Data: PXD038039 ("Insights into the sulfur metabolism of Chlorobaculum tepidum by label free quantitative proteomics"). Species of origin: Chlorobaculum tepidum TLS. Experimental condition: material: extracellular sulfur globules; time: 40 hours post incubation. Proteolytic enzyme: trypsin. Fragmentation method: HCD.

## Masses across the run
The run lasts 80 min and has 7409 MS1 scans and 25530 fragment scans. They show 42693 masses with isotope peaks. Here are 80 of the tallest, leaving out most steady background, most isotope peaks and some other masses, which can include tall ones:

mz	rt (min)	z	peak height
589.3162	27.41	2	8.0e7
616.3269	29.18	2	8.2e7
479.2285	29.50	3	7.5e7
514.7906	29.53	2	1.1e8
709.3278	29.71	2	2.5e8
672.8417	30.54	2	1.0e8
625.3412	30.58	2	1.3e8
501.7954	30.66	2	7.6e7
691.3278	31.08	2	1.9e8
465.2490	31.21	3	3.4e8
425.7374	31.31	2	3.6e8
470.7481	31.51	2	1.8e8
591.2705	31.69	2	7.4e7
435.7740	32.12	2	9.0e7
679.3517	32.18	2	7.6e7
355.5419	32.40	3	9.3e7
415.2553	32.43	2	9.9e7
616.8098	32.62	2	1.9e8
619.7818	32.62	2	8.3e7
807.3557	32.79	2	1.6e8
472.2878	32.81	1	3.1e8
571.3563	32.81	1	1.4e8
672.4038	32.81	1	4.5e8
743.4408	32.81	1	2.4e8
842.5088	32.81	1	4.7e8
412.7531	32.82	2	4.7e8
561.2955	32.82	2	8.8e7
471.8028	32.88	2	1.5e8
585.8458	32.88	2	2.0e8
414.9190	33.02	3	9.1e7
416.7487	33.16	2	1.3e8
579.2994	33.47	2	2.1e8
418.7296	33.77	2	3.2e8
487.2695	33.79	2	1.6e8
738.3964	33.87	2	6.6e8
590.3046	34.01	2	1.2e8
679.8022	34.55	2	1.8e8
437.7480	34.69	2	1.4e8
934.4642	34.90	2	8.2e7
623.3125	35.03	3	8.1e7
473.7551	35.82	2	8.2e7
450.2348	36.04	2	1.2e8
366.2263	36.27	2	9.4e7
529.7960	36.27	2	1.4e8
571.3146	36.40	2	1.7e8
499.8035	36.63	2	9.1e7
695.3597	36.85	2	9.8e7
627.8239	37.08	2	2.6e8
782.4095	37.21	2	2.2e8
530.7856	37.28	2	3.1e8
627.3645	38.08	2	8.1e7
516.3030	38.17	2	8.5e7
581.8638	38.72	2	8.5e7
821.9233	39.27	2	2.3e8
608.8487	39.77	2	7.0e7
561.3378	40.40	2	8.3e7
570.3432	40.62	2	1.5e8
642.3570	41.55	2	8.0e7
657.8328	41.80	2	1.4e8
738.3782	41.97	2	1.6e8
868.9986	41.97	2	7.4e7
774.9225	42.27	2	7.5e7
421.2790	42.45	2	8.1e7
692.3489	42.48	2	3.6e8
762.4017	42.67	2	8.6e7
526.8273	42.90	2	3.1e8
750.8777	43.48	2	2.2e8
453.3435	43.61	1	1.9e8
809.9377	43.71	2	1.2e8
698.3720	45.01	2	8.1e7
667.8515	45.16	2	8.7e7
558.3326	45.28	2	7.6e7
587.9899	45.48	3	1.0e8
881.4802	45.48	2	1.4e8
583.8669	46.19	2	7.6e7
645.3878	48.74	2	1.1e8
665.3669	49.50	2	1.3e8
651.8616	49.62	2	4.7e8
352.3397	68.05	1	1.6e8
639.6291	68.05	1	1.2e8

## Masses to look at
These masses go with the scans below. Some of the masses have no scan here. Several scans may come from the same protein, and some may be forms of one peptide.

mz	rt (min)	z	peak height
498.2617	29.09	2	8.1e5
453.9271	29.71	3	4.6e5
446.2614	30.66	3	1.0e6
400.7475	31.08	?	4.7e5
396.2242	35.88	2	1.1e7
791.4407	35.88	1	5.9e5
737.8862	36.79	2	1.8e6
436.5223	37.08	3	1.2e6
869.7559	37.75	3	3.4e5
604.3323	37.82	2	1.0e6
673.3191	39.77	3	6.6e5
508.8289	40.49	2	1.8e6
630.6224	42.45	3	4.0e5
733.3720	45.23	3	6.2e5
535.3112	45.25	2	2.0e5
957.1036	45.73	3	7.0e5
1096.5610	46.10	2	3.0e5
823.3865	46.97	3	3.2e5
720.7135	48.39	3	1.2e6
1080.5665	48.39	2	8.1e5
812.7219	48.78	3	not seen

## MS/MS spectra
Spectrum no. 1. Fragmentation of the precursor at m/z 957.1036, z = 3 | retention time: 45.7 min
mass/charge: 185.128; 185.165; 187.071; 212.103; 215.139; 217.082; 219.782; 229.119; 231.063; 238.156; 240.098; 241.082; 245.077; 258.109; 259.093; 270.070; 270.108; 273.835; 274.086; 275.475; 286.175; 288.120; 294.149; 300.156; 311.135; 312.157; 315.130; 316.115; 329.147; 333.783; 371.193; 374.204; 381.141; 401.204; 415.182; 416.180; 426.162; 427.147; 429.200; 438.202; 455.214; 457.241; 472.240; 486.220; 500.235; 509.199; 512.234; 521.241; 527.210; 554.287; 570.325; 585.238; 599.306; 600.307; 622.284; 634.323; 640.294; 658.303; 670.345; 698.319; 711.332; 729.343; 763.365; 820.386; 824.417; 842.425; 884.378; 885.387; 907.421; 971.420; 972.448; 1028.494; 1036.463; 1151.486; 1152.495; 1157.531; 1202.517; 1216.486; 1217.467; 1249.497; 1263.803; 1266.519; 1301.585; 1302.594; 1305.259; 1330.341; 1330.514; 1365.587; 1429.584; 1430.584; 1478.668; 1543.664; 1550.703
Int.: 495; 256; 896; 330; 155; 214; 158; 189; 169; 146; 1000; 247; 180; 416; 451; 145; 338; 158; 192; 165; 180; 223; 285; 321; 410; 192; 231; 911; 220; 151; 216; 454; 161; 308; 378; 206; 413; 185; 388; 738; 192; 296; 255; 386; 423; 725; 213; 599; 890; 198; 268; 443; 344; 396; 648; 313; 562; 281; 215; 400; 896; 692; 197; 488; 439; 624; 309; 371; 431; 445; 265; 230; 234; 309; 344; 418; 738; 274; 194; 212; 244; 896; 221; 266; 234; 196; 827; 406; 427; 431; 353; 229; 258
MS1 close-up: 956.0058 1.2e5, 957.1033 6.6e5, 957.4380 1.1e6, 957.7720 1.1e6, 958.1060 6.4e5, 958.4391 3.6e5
Matched peaks:
240.098: b2-H2O
316.115: int. GEE
711.332: b7-H2O
1266.519: y12-CH4SO
527.210: b5-H2O
1330.514: y12
438.202: y4
729.343: b7
842.425: b8
521.241: y5-CH4SO
640.294: b6-H2O
820.386: y8-CH4SO
374.204: y4-CH4SO
971.420: y9
585.238: y5
824.417: b8-H2O
1430.584: y13 isotope
907.421: y9-CH4SO
1429.584: y13
1157.531: b11
258.109: b2
426.162: b4-H2O
311.135: b3-H2O
1365.587: y13-CH4SO
698.319: y6
429.200: int. IGEE
415.182: int. GEEV
1478.668: y14-CH4SO
1152.495: y11-CH4SO isotope
270.108: int. ADT-H2O
300.156: int. IGE
634.323: y6-CH4SO
1151.486: y11-CH4SO
884.378: y8
401.204: int. ADTI
294.149: y2
658.303: b6
241.082: b2-NH3
1036.463: y10-CH4SO
315.130: int. QAD
1028.494: b10
288.120: int. ADT
329.147: b3
371.193: int. AIGE
416.180: int. QADT
763.365: y7-CH4SO
427.147: b4-NH3
286.175: int. TIA
Interpretation: EQADTIAIGEEVALVDDESGELM(ox)GSM(ox)K 0.99
Source protein: Sulfate adenylyltransferase (sat, Q8KE30)

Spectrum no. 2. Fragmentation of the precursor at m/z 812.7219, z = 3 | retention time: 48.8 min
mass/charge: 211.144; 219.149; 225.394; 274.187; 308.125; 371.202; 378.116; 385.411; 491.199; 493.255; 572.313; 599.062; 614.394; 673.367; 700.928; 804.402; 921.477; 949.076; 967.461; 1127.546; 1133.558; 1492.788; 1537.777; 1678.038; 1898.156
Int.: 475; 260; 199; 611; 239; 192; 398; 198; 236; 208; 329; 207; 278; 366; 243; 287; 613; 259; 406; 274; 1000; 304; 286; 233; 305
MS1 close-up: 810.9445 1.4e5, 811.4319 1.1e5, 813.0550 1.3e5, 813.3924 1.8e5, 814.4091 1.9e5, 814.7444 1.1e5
Matched peaks:
967.461: y8
673.367: y6
572.313: y5
804.402: y7
219.149: a2
Interpretation: VFSEGSFPTEFAGIYMTPAQTR 0.60
Source protein: Sulfate adenylyltransferase (sat, Q8KE30), if the peptide is right

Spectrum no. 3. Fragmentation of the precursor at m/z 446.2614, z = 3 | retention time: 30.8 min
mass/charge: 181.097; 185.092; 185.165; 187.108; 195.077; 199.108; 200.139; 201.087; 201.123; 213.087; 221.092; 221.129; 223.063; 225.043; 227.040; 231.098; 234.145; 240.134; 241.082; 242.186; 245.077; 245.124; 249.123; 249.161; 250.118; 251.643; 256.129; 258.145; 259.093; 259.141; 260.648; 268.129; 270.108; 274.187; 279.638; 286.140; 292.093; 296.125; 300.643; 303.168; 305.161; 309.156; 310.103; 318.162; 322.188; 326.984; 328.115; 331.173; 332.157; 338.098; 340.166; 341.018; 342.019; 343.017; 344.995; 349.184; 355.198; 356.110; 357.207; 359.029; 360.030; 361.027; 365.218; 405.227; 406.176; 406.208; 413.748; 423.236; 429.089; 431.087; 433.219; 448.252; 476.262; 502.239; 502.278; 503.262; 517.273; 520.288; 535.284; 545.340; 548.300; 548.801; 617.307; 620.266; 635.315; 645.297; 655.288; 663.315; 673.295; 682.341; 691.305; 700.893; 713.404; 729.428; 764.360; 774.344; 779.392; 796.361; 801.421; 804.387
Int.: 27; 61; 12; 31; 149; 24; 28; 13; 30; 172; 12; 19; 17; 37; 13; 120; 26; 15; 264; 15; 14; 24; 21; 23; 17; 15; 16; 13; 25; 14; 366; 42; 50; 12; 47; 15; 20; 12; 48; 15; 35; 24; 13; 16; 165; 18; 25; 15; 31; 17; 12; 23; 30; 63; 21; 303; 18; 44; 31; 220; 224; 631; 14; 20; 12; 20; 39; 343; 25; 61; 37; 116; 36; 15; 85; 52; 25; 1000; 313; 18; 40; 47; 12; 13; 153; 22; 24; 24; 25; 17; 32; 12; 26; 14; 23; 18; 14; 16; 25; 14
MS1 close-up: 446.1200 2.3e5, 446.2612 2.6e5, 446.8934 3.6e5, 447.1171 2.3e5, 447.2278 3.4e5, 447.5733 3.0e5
Matched peaks:
548.801: y10++ isotope
548.300: y10++
413.748: y7++
357.207: y6++
713.404: y6
242.186: b2
Interpretation: LKPGDIPADVRR 0.90
Source protein: Sulfate adenylyltransferase (sat, Q8KE30)

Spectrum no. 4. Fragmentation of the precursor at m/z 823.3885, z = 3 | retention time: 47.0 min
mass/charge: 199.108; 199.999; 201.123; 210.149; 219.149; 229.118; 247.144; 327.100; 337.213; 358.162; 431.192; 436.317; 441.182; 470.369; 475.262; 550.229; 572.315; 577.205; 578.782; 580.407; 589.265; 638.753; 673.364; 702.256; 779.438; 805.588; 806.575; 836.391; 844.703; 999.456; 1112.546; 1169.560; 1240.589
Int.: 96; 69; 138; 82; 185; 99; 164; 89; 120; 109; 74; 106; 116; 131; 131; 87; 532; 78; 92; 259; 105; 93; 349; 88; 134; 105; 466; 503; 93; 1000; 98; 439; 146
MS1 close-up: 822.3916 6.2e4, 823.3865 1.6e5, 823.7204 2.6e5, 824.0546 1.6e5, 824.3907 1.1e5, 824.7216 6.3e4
Matched peaks:
999.456: y8
572.315: y5
836.391: y7
1169.560: y10
673.364: y6
219.149: a2
247.144: b2
1240.589: y11
475.262: y4
589.265: b6-H2O
1112.546: y9
199.108: int. PT
327.100: int. YM(diox)
Interpretation: VFSEGSFPTEFAGIYM(diox)TPAQTR 0.40
Source protein: Sulfate adenylyltransferase (sat, Q8KE30), if the peptide is right

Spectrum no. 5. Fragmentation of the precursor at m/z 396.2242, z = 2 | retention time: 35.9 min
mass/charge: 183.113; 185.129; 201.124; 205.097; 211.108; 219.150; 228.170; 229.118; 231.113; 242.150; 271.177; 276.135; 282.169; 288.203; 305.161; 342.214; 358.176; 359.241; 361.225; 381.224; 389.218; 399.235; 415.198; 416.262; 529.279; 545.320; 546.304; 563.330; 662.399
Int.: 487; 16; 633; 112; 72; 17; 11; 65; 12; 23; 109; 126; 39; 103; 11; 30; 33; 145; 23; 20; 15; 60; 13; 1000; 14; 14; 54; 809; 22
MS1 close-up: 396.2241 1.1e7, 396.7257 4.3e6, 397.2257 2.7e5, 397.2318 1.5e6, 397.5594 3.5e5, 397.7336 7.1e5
Matched peaks:
416.262: y4
563.330: y5
201.124: a2
359.241: y3
276.135: int. FGA
205.097: int. FG
271.177: y2-NH3
288.203: y2
211.108: b2-H2O
229.118: b2
399.235: y4-NH3
546.304: y5-NH3
282.169: y5++
358.176: b3-H2O
342.214: y3-NH3
242.150: int. GAL
662.399: y6
185.129: int. AL
389.218: int. FGAL
415.198: b4-H2O
Interpretation: EVFGALR 0.99
Source protein: Large ribosomal subunit protein bL17 (rplQ, Q8KAJ9)

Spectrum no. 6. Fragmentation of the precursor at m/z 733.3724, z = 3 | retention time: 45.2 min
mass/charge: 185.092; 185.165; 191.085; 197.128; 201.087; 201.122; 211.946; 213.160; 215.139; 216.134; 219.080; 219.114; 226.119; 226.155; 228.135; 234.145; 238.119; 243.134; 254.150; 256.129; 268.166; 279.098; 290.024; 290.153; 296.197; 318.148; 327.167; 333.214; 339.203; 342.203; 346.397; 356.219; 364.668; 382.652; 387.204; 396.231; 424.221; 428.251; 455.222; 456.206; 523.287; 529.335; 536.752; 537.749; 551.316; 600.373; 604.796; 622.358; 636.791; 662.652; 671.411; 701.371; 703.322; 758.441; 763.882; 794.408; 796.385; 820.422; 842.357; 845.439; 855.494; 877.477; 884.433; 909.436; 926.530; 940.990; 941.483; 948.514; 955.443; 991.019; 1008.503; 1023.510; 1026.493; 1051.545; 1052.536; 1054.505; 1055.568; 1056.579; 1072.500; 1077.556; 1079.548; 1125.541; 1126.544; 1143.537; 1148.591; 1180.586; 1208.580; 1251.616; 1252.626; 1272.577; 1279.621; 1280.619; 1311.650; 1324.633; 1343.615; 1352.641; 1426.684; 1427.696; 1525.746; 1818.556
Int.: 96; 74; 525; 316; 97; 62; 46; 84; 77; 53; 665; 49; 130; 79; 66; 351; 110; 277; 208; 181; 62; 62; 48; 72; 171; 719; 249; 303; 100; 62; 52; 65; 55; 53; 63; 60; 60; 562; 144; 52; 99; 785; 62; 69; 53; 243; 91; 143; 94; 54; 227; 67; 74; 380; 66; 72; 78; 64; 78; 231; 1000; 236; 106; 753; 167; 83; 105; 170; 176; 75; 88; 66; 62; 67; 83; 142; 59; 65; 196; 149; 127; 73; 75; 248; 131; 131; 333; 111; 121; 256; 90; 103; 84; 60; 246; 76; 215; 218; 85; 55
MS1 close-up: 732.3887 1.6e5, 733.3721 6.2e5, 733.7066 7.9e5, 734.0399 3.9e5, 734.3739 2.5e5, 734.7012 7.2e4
Matched peaks:
855.494: y9
529.335: y5
909.436: b8
318.148: b3
219.080: b2
428.251: y9++
191.085: a2
758.441: y8
234.145: y2
1208.580: b11-CH4SO
197.128: int. PV
333.214: y3
243.134: int. IE
1272.577: b11
327.167: int. APSA
1143.537: b10
1343.615: b12
600.373: y6
845.439: b8-CH4SO
671.411: y7
1427.696: y14 isotope
1426.684: y14
254.150: b3-CH4SO
1072.500: b9
256.129: int. APS
296.197: int. PVV
926.530: y10
238.119: int. APS-H2O
941.483: y18++ isotope
1280.619: b12-CH4SO isotope
339.203: int. AAPV
523.287: int. PSAAPV
201.087: int. AE
185.092: int. PS
1279.621: b12-CH4SO
1008.503: b9-CH4SO
1525.746: y15
213.160: int. VI
940.990: y18++
215.139: int. IE-CO
185.165: int. VI-CO
290.153: a3
1056.579: y11 isotope
356.219: int. IEL
342.203: int. VIE
268.166: int. APV
424.221: int. PSAAP
1055.568: y11
216.134: y2-H2O
Interpretation: M(ox)AVIELVDYAEAPSAAPVVSK + a sodium ion in place of a proton (+21.982 Da) (site open) 0.90
Source protein: Large ribosomal subunit protein bL17 (rplQ, Q8KAJ9)

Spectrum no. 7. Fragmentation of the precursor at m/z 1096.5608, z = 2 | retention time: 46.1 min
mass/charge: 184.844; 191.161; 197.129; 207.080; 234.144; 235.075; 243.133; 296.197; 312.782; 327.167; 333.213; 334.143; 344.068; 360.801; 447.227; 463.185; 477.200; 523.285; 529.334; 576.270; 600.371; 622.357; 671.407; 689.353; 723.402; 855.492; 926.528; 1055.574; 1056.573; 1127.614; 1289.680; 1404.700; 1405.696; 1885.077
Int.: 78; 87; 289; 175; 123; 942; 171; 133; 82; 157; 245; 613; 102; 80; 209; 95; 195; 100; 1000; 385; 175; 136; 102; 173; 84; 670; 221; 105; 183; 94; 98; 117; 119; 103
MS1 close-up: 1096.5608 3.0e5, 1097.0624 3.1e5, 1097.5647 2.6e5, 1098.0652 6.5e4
Compared with scan 6, the neutral mass is about 5.99 Da lighter. Recurring here: that scan's y2, y3, y5, y6, y7, y9, y10 and y11.
Matched peaks:
529.334: y5
235.075: b2
855.492: y9
334.143: b3
576.270: b5
197.129: int. PV
333.213: y3
926.528: y10
447.227: b4
600.371: y6
207.080: a2
689.353: b6
243.133: int. IE
327.167: int. APSA
296.197: int. PVV
234.144: y2
1405.696: y14 isotope
1404.700: y14
1055.574: y11
671.407: y7
523.285: int. PSAAPV
1289.680: y13
Interpretation: M(diox)AVIELVDYAEAPSAAPVVSK 0.90
Source protein: Large ribosomal subunit protein bL17 (rplQ, Q8KAJ9)

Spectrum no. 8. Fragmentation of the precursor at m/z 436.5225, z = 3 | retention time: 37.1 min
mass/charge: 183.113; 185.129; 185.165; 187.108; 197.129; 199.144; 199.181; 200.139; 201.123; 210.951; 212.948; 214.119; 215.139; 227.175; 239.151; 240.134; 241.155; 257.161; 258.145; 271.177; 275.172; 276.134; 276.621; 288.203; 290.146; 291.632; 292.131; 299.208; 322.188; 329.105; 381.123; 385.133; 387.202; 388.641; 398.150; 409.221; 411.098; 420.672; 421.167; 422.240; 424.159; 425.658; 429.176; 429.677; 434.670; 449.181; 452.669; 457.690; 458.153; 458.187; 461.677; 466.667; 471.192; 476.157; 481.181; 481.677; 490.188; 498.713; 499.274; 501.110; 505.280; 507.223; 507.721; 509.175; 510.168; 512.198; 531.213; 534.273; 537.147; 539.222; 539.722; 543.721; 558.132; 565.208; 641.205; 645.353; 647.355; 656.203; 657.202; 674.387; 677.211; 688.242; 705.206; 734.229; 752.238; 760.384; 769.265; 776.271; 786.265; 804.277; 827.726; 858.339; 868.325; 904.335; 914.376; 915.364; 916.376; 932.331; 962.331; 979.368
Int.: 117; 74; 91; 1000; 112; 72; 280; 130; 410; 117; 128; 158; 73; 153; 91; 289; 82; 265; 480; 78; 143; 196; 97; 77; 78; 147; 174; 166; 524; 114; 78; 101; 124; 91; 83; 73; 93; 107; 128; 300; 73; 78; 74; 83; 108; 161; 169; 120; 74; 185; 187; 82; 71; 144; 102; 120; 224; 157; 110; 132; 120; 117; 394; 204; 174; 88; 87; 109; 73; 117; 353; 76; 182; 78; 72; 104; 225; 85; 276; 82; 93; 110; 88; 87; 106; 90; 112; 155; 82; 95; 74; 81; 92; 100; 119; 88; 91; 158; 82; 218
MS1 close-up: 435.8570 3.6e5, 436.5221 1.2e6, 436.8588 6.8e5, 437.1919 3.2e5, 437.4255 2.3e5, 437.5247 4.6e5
Matched peaks: none made
Interpretation: no reliable match

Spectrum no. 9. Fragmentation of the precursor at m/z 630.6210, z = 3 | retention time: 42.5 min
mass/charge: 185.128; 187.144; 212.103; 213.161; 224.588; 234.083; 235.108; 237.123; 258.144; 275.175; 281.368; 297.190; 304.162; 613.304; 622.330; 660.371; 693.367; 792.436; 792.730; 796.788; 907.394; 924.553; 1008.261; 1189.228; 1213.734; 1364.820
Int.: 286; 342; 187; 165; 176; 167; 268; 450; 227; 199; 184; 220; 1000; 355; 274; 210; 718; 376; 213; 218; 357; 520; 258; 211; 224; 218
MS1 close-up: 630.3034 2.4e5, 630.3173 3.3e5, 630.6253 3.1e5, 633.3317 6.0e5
Matched peaks:
693.367: y6
792.436: y7
622.330: y5
Interpretation: M(ox)FEENGWSTVAAFQTR 0.60
Source protein: Sulfate adenylyltransferase (sat, Q8KE30), if the peptide is right

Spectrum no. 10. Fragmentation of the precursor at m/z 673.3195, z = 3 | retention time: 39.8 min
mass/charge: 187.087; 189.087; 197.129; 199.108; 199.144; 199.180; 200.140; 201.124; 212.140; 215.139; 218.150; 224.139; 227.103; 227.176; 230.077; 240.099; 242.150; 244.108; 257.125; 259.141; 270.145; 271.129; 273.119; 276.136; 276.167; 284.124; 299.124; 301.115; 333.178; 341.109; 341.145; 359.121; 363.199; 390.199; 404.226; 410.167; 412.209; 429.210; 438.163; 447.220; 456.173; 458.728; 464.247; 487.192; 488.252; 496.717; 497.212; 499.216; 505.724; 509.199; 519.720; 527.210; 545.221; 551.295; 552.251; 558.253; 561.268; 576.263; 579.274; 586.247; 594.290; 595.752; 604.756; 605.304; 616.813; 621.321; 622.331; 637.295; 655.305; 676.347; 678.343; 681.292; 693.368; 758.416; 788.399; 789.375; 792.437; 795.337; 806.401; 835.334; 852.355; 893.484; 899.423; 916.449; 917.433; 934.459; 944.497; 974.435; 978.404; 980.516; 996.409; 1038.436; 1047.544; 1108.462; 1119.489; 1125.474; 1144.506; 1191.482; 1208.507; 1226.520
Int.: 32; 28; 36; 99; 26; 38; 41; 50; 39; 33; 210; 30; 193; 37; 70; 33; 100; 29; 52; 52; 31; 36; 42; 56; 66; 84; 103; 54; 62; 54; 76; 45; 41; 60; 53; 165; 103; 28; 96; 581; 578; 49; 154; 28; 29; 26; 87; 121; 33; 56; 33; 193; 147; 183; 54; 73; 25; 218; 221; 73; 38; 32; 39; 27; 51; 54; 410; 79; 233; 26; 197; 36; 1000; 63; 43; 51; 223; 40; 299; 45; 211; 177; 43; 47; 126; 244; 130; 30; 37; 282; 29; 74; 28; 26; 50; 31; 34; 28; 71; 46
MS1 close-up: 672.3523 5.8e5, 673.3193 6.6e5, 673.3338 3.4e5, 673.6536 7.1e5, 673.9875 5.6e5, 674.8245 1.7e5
Matched peaks:
693.368: y6
622.331: y5
980.516: y9
792.437: y7
852.355: b7
551.295: y4
893.484: y8
242.150: int. VAA
341.145: b5++
1038.436: b8
1208.507: b10-H2O
276.167: y2
276.136: b2
301.115: int. ENG
552.251: b4
404.226: y3
259.141: y2-NH3
789.375: y14-H2O++
1226.520: b10
835.334: b7-NH3
795.337: b6
212.140: b2-CH4SO
604.756: b10-H2O++
681.292: b5
519.720: b8++
1125.474: b9
974.435: b8-CH4SO
488.252: b4-CH4SO
487.192: int. ENGW
605.304: y5-NH3
676.347: y6-NH3
Interpretation: KM(ox)FEENGWSTVAAFQTR 0.99
Source protein: Sulfate adenylyltransferase (sat, Q8KE30)

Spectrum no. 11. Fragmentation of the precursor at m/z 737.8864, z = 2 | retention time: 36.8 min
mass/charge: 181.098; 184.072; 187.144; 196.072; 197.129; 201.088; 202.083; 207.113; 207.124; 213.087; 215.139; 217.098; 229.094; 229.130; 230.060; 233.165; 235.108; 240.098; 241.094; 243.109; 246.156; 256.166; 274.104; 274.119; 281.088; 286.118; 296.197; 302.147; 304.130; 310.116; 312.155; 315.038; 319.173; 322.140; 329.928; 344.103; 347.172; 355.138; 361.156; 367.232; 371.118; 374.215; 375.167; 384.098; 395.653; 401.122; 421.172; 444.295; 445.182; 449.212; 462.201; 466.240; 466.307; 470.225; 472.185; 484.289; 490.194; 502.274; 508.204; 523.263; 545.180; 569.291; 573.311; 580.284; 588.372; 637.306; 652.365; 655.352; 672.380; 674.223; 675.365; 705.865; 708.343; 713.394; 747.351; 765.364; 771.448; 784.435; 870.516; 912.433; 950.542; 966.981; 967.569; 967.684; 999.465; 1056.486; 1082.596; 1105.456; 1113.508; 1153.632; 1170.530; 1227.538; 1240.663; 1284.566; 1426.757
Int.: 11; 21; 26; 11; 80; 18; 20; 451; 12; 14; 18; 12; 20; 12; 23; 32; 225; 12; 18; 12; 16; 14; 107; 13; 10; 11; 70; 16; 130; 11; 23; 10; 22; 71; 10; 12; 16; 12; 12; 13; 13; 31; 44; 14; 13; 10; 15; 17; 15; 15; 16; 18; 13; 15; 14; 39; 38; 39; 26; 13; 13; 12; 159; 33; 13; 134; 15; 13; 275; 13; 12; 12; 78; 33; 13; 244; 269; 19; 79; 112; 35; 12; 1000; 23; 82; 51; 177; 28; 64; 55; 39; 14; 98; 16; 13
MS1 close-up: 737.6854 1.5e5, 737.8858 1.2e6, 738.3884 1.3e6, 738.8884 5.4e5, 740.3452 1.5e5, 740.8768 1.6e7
Matched peaks:
967.569: y9
207.113: a2
672.380: y6
771.448: y7
235.108: b2
1082.596: y10
573.311: y5
304.130: b3-H2O
274.104: int. SAD
1240.663: y12
197.129: int. PV
870.516: y8
322.140: b3
296.197: int. PVV
1153.632: y11
375.167: b4-H2O
484.289: y9++
502.274: y4
490.194: b5-H2O
950.542: y9-NH3
374.215: y3
508.204: b5
312.155: int. DPV
246.156: y2
421.172: int. FSAD
213.087: int. DP
655.352: y6-NH3
229.130: y2-NH3
217.098: b2-H2O
Interpretation: SFSADPVVVAQQAR 0.99
Source protein: Glycosyl hydrolase, family 3 (CT0090, Q8KG78)

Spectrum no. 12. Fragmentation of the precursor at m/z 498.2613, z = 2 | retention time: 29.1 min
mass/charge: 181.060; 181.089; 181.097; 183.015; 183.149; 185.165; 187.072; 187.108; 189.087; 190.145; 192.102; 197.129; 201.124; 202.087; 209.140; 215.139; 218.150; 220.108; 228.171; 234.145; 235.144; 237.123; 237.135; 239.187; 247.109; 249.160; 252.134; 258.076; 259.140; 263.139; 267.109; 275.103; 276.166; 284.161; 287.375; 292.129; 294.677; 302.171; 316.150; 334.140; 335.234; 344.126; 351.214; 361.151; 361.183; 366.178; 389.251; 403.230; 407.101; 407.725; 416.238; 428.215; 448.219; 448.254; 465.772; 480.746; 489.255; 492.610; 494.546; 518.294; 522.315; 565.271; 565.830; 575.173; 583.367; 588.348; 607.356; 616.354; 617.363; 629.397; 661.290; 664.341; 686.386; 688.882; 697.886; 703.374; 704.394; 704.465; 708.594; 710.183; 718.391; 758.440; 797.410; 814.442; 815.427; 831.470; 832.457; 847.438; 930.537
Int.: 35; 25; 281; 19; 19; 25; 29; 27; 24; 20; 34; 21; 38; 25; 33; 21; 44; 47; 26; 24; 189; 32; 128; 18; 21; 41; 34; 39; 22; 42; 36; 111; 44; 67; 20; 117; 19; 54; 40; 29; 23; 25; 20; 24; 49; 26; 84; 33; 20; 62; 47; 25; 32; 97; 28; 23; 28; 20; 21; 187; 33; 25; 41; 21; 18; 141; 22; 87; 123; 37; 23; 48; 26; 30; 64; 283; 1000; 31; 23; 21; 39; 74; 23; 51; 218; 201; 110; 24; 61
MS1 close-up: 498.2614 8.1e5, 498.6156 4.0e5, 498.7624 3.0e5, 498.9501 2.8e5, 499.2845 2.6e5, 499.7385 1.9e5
Matched peaks:
704.394: y6
815.427: y7-NH3
518.294: y4
617.363: y5
292.129: b2
275.103: b2-NH3
832.457: y7
389.251: y3
407.725: y7-H2O++
814.442: y7-H2O
276.166: y2
316.150: int. SVE
489.255: precursor-H2O++
686.386: y6-H2O
361.151: b3-H2O
259.140: y2-NH3
Interpretation: YQSVEITR 0.99
Source protein: Periplasmic heavy metal sensor (CT0276, Q8KFP6)

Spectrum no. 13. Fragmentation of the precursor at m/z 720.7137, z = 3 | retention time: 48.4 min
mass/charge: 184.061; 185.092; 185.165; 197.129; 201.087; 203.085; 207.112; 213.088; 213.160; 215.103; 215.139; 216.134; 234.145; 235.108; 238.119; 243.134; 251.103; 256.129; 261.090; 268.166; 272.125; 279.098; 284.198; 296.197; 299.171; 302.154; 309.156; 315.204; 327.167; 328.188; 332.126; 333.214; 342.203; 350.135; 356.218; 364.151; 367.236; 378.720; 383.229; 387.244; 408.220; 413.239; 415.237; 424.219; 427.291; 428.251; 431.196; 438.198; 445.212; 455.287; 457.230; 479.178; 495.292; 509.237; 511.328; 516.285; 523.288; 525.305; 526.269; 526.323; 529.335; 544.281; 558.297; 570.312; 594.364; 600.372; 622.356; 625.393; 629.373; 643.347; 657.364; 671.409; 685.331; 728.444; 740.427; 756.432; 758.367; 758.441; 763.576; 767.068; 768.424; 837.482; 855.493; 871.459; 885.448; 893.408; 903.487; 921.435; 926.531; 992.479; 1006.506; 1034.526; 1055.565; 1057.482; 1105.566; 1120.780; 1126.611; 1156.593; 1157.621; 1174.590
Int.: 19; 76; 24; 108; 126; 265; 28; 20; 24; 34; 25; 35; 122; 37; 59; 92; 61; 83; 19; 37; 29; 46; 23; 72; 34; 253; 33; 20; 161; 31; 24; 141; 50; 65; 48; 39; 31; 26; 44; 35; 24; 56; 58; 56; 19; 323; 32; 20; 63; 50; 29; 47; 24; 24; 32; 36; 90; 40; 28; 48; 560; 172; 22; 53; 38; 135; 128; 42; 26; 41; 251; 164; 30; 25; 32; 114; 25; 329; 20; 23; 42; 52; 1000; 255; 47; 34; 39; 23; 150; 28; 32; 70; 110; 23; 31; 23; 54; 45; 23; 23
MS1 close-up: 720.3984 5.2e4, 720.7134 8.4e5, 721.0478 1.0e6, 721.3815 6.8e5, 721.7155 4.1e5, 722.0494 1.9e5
Against scan 7, this peptide measures about 31.99 Da lighter. Recurring here: scan 7's y2, y3, y5, y6, y7, y9, y10 and y11. Moved by the same mass: that scan's b2 to 203.085, b3 to 302.154, b4 to 415.237, b5 to 544.281, b6 to 657.364.
Matched peaks:
855.493: y9
529.335: y5
758.441: y8
428.251: y9++
203.085: b2
871.459: b8
302.154: b3
657.364: b6
544.281: b5
671.409: y7
327.167: int. APSA
926.531: y10
333.214: y3
600.372: y6
201.087: int. AE
234.145: y2
756.432: b7
1055.565: y11
197.129: int. PV
243.134: int. IE
523.288: int. PSAAPV
256.129: int. APS
185.092: int. PS
296.197: int. PVV
1034.526: b9
350.135: int. DYA
251.103: int. DY-CO
238.119: int. APS-H2O
415.237: b4
413.239: int. AVIE
424.219: int. PSAAP
1126.611: y12
837.482: y9-H2O
342.203: int. VIE
455.287: int. VIEL
356.218: int. IEL
479.178: int. DYAE
279.098: int. DY
383.229: int. PVVS
364.151: int. YAE
235.108: int. YA
268.166: int. APV
516.285: a5
387.244: a4
216.134: y2-H2O
215.103: int. VD
511.328: y5-H2O
740.427: y8-H2O
1105.566: b10
367.236: int. APVV
328.188: int. LVD
272.125: int. AEA
457.230: int. ELVD
526.269: b5-H2O
207.112: int. YA-CO
629.373: a6
215.139: int. IE-CO
185.165: int. VI-CO
213.160: int. VI
284.198: int. AVI
315.204: y3-H2O
Interpretation: MAVIELVDYAEAPSAAPVVSK 0.99
Source protein: Large ribosomal subunit protein bL17 (rplQ, Q8KAJ9)

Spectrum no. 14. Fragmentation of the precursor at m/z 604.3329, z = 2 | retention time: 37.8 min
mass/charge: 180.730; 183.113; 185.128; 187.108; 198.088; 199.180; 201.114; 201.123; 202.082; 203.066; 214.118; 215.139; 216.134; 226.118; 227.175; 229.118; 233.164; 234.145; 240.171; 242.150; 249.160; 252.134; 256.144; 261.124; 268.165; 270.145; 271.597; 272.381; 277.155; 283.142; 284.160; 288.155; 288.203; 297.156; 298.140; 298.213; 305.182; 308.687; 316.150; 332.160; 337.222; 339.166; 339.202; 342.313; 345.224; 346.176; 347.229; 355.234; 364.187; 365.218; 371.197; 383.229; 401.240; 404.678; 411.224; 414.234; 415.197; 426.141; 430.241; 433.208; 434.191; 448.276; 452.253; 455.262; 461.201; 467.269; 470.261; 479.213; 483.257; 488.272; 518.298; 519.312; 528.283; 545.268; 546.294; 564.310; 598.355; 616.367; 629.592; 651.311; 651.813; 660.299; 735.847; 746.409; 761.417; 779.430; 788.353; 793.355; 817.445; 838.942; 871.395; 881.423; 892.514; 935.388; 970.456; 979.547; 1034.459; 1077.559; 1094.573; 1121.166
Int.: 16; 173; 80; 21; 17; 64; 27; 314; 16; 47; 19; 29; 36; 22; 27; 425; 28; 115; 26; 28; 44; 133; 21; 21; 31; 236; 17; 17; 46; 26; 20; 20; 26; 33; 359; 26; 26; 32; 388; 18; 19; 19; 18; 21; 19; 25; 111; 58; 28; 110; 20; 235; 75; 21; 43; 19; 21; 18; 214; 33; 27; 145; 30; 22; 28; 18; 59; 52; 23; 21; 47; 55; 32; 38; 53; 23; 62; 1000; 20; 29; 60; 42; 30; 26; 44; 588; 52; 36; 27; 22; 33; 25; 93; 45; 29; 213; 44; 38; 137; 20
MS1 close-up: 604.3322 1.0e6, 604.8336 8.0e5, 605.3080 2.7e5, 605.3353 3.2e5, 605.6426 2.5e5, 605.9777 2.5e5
Matched peaks:
616.367: y6
779.430: y7
229.118: b2
316.150: b3
298.140: b3-H2O
201.123: a2
270.145: int. PAT
383.229: int. PATL
979.547: y9
448.276: y4
1094.573: y10
252.134: int. PAT-H2O
234.145: y2
347.229: y3
892.514: y8
598.355: y6-H2O
470.261: int. PATLS
519.312: y5
479.213: int. DSLY
203.066: int. DS
277.155: int. LY
761.417: y7-H2O
249.160: int. LY-CO
411.224: b4-H2O
216.134: y2-H2O
433.208: int. YPAT
308.687: y6++
215.139: int. TL
364.187: int. SLY
346.176: int. SLY-H2O
261.124: int. YP
288.155: a3
332.160: int. YPA
Interpretation: LDSLYPATLSK 0.99
Source protein: Glycosyl hydrolase, family 3 (CT0090, Q8KG78)

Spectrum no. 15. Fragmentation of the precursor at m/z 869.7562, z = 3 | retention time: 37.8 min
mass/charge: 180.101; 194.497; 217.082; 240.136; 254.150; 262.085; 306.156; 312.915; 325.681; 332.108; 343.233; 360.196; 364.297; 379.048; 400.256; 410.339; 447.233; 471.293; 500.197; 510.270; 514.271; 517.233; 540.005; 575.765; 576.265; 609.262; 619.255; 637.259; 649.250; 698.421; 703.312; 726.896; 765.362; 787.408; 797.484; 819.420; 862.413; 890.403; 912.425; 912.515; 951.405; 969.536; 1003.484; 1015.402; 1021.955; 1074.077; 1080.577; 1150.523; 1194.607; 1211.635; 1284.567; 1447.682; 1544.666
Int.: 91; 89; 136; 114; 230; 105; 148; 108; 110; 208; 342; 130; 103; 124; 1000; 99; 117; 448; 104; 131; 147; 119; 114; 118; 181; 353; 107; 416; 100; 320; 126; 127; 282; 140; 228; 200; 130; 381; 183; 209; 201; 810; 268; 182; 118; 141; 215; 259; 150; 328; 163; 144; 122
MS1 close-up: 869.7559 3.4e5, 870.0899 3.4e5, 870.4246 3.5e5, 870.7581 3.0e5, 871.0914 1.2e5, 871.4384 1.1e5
Matched peaks:
400.256: y4
969.536: y10
471.293: y5
637.259: b6
890.403: b9
609.262: a6
343.233: y3
1211.635: y12
698.421: y7
1003.484: b10
1150.523: b11
254.150: int. PGV
797.484: y8
1080.577: y11-NH3
912.515: y9
332.108: b3
1194.607: y12-NH3
306.156: int. PAH
514.271: int. PGVLM(ox)
217.082: b2
360.196: int. VLM(ox)
575.765: b11++
619.255: b6-H2O
262.085: int. M(ox)N
500.197: b5
Interpretation: TDDPAHPGVLM(ox)VM(ox)NQGDVNLAGPVK 0.99
Source protein: Sulfate adenylyltransferase (sat, Q8KE30)

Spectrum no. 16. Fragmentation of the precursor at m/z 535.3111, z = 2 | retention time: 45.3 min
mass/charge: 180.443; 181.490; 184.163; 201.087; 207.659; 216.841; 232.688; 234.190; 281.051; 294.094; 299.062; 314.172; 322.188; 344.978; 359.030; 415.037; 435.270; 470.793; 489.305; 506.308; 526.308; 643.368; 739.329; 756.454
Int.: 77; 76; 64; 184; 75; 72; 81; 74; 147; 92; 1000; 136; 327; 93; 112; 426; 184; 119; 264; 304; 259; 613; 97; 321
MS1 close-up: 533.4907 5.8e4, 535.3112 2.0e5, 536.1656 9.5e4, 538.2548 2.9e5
Matched peaks:
643.368: y5
322.188: y2
756.454: y6
506.308: y4
526.308: precursor-H2O++
435.270: y3
201.087: b2
314.172: b3
470.793: y8++
Interpretation: EALLHALFR 0.99
Source protein: Sulfate adenylyltransferase (sat, Q8KE30)

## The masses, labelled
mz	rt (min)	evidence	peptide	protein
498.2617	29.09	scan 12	YQSVEITR	Periplasmic heavy metal sensor (Q8KFP6)
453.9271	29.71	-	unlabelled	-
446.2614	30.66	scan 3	LKPGDIPADVRR	sat
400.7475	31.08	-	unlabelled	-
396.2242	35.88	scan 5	EVFGALR	rplQ
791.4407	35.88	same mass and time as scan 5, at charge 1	EVFGALR	rplQ
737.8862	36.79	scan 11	SFSADPVVVAQQAR	Glycosyl hydrolase, family 3 (Q8KG78)
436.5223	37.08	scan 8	unlabelled	-
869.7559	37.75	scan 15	TDDPAHPGVLM(ox)VM(ox)NQGDVNLAGPVK	sat
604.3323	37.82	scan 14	LDSLYPATLSK	Glycosyl hydrolase, family 3 (Q8KG78)
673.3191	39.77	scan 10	KM(ox)FEENGWSTVAAFQTR	sat
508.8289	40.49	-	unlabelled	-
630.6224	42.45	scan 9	M(ox)FEENGWSTVAAFQTR (uncertain)	sat, if the peptide is right
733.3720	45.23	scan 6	M(ox)AVIELVDYAEAPSAAPVVSK, carrying a sodium ion in place of a proton (+21.982 Da) at an undetermined site	rplQ
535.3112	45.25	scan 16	EALLHALFR	sat
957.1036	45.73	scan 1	EQADTIAIGEEVALVDDESGELM(ox)GSM(ox)K	sat
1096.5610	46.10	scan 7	M(diox)AVIELVDYAEAPSAAPVVSK	rplQ
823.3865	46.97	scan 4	VFSEGSFPTEFAGIYM(diox)TPAQTR (only a guess)	sat, if the peptide is right
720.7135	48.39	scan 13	MAVIELVDYAEAPSAAPVVSK	rplQ
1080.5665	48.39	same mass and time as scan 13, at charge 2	MAVIELVDYAEAPSAAPVVSK	rplQ
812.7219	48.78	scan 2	VFSEGSFPTEFAGIYMTPAQTR (uncertain)	sat, if the peptide is right

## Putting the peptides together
- Scans 1, 3, 10, 15 and 16: 5 peptides of Sulfate adenylyltransferase (sat, Q8KE30). These scans cover residues 92-118, 137-161, 184-200, 230-241 and 273-281 of its 404 residues. Scans 2, 4 and 9 may belong here too.
- Scans 5, 6, 7 and 13: 2 peptides of Large ribosomal subunit protein bL17 (rplQ, Q8KAJ9). These scans cover residues 65-71 and 110-130 of its 157 residues.
- Scans 11 and 14: 2 peptides of Glycosyl hydrolase, family 3 (CT0090, Q8KG78). These scans cover residues 179-192 and 261-271 of its 372 residues.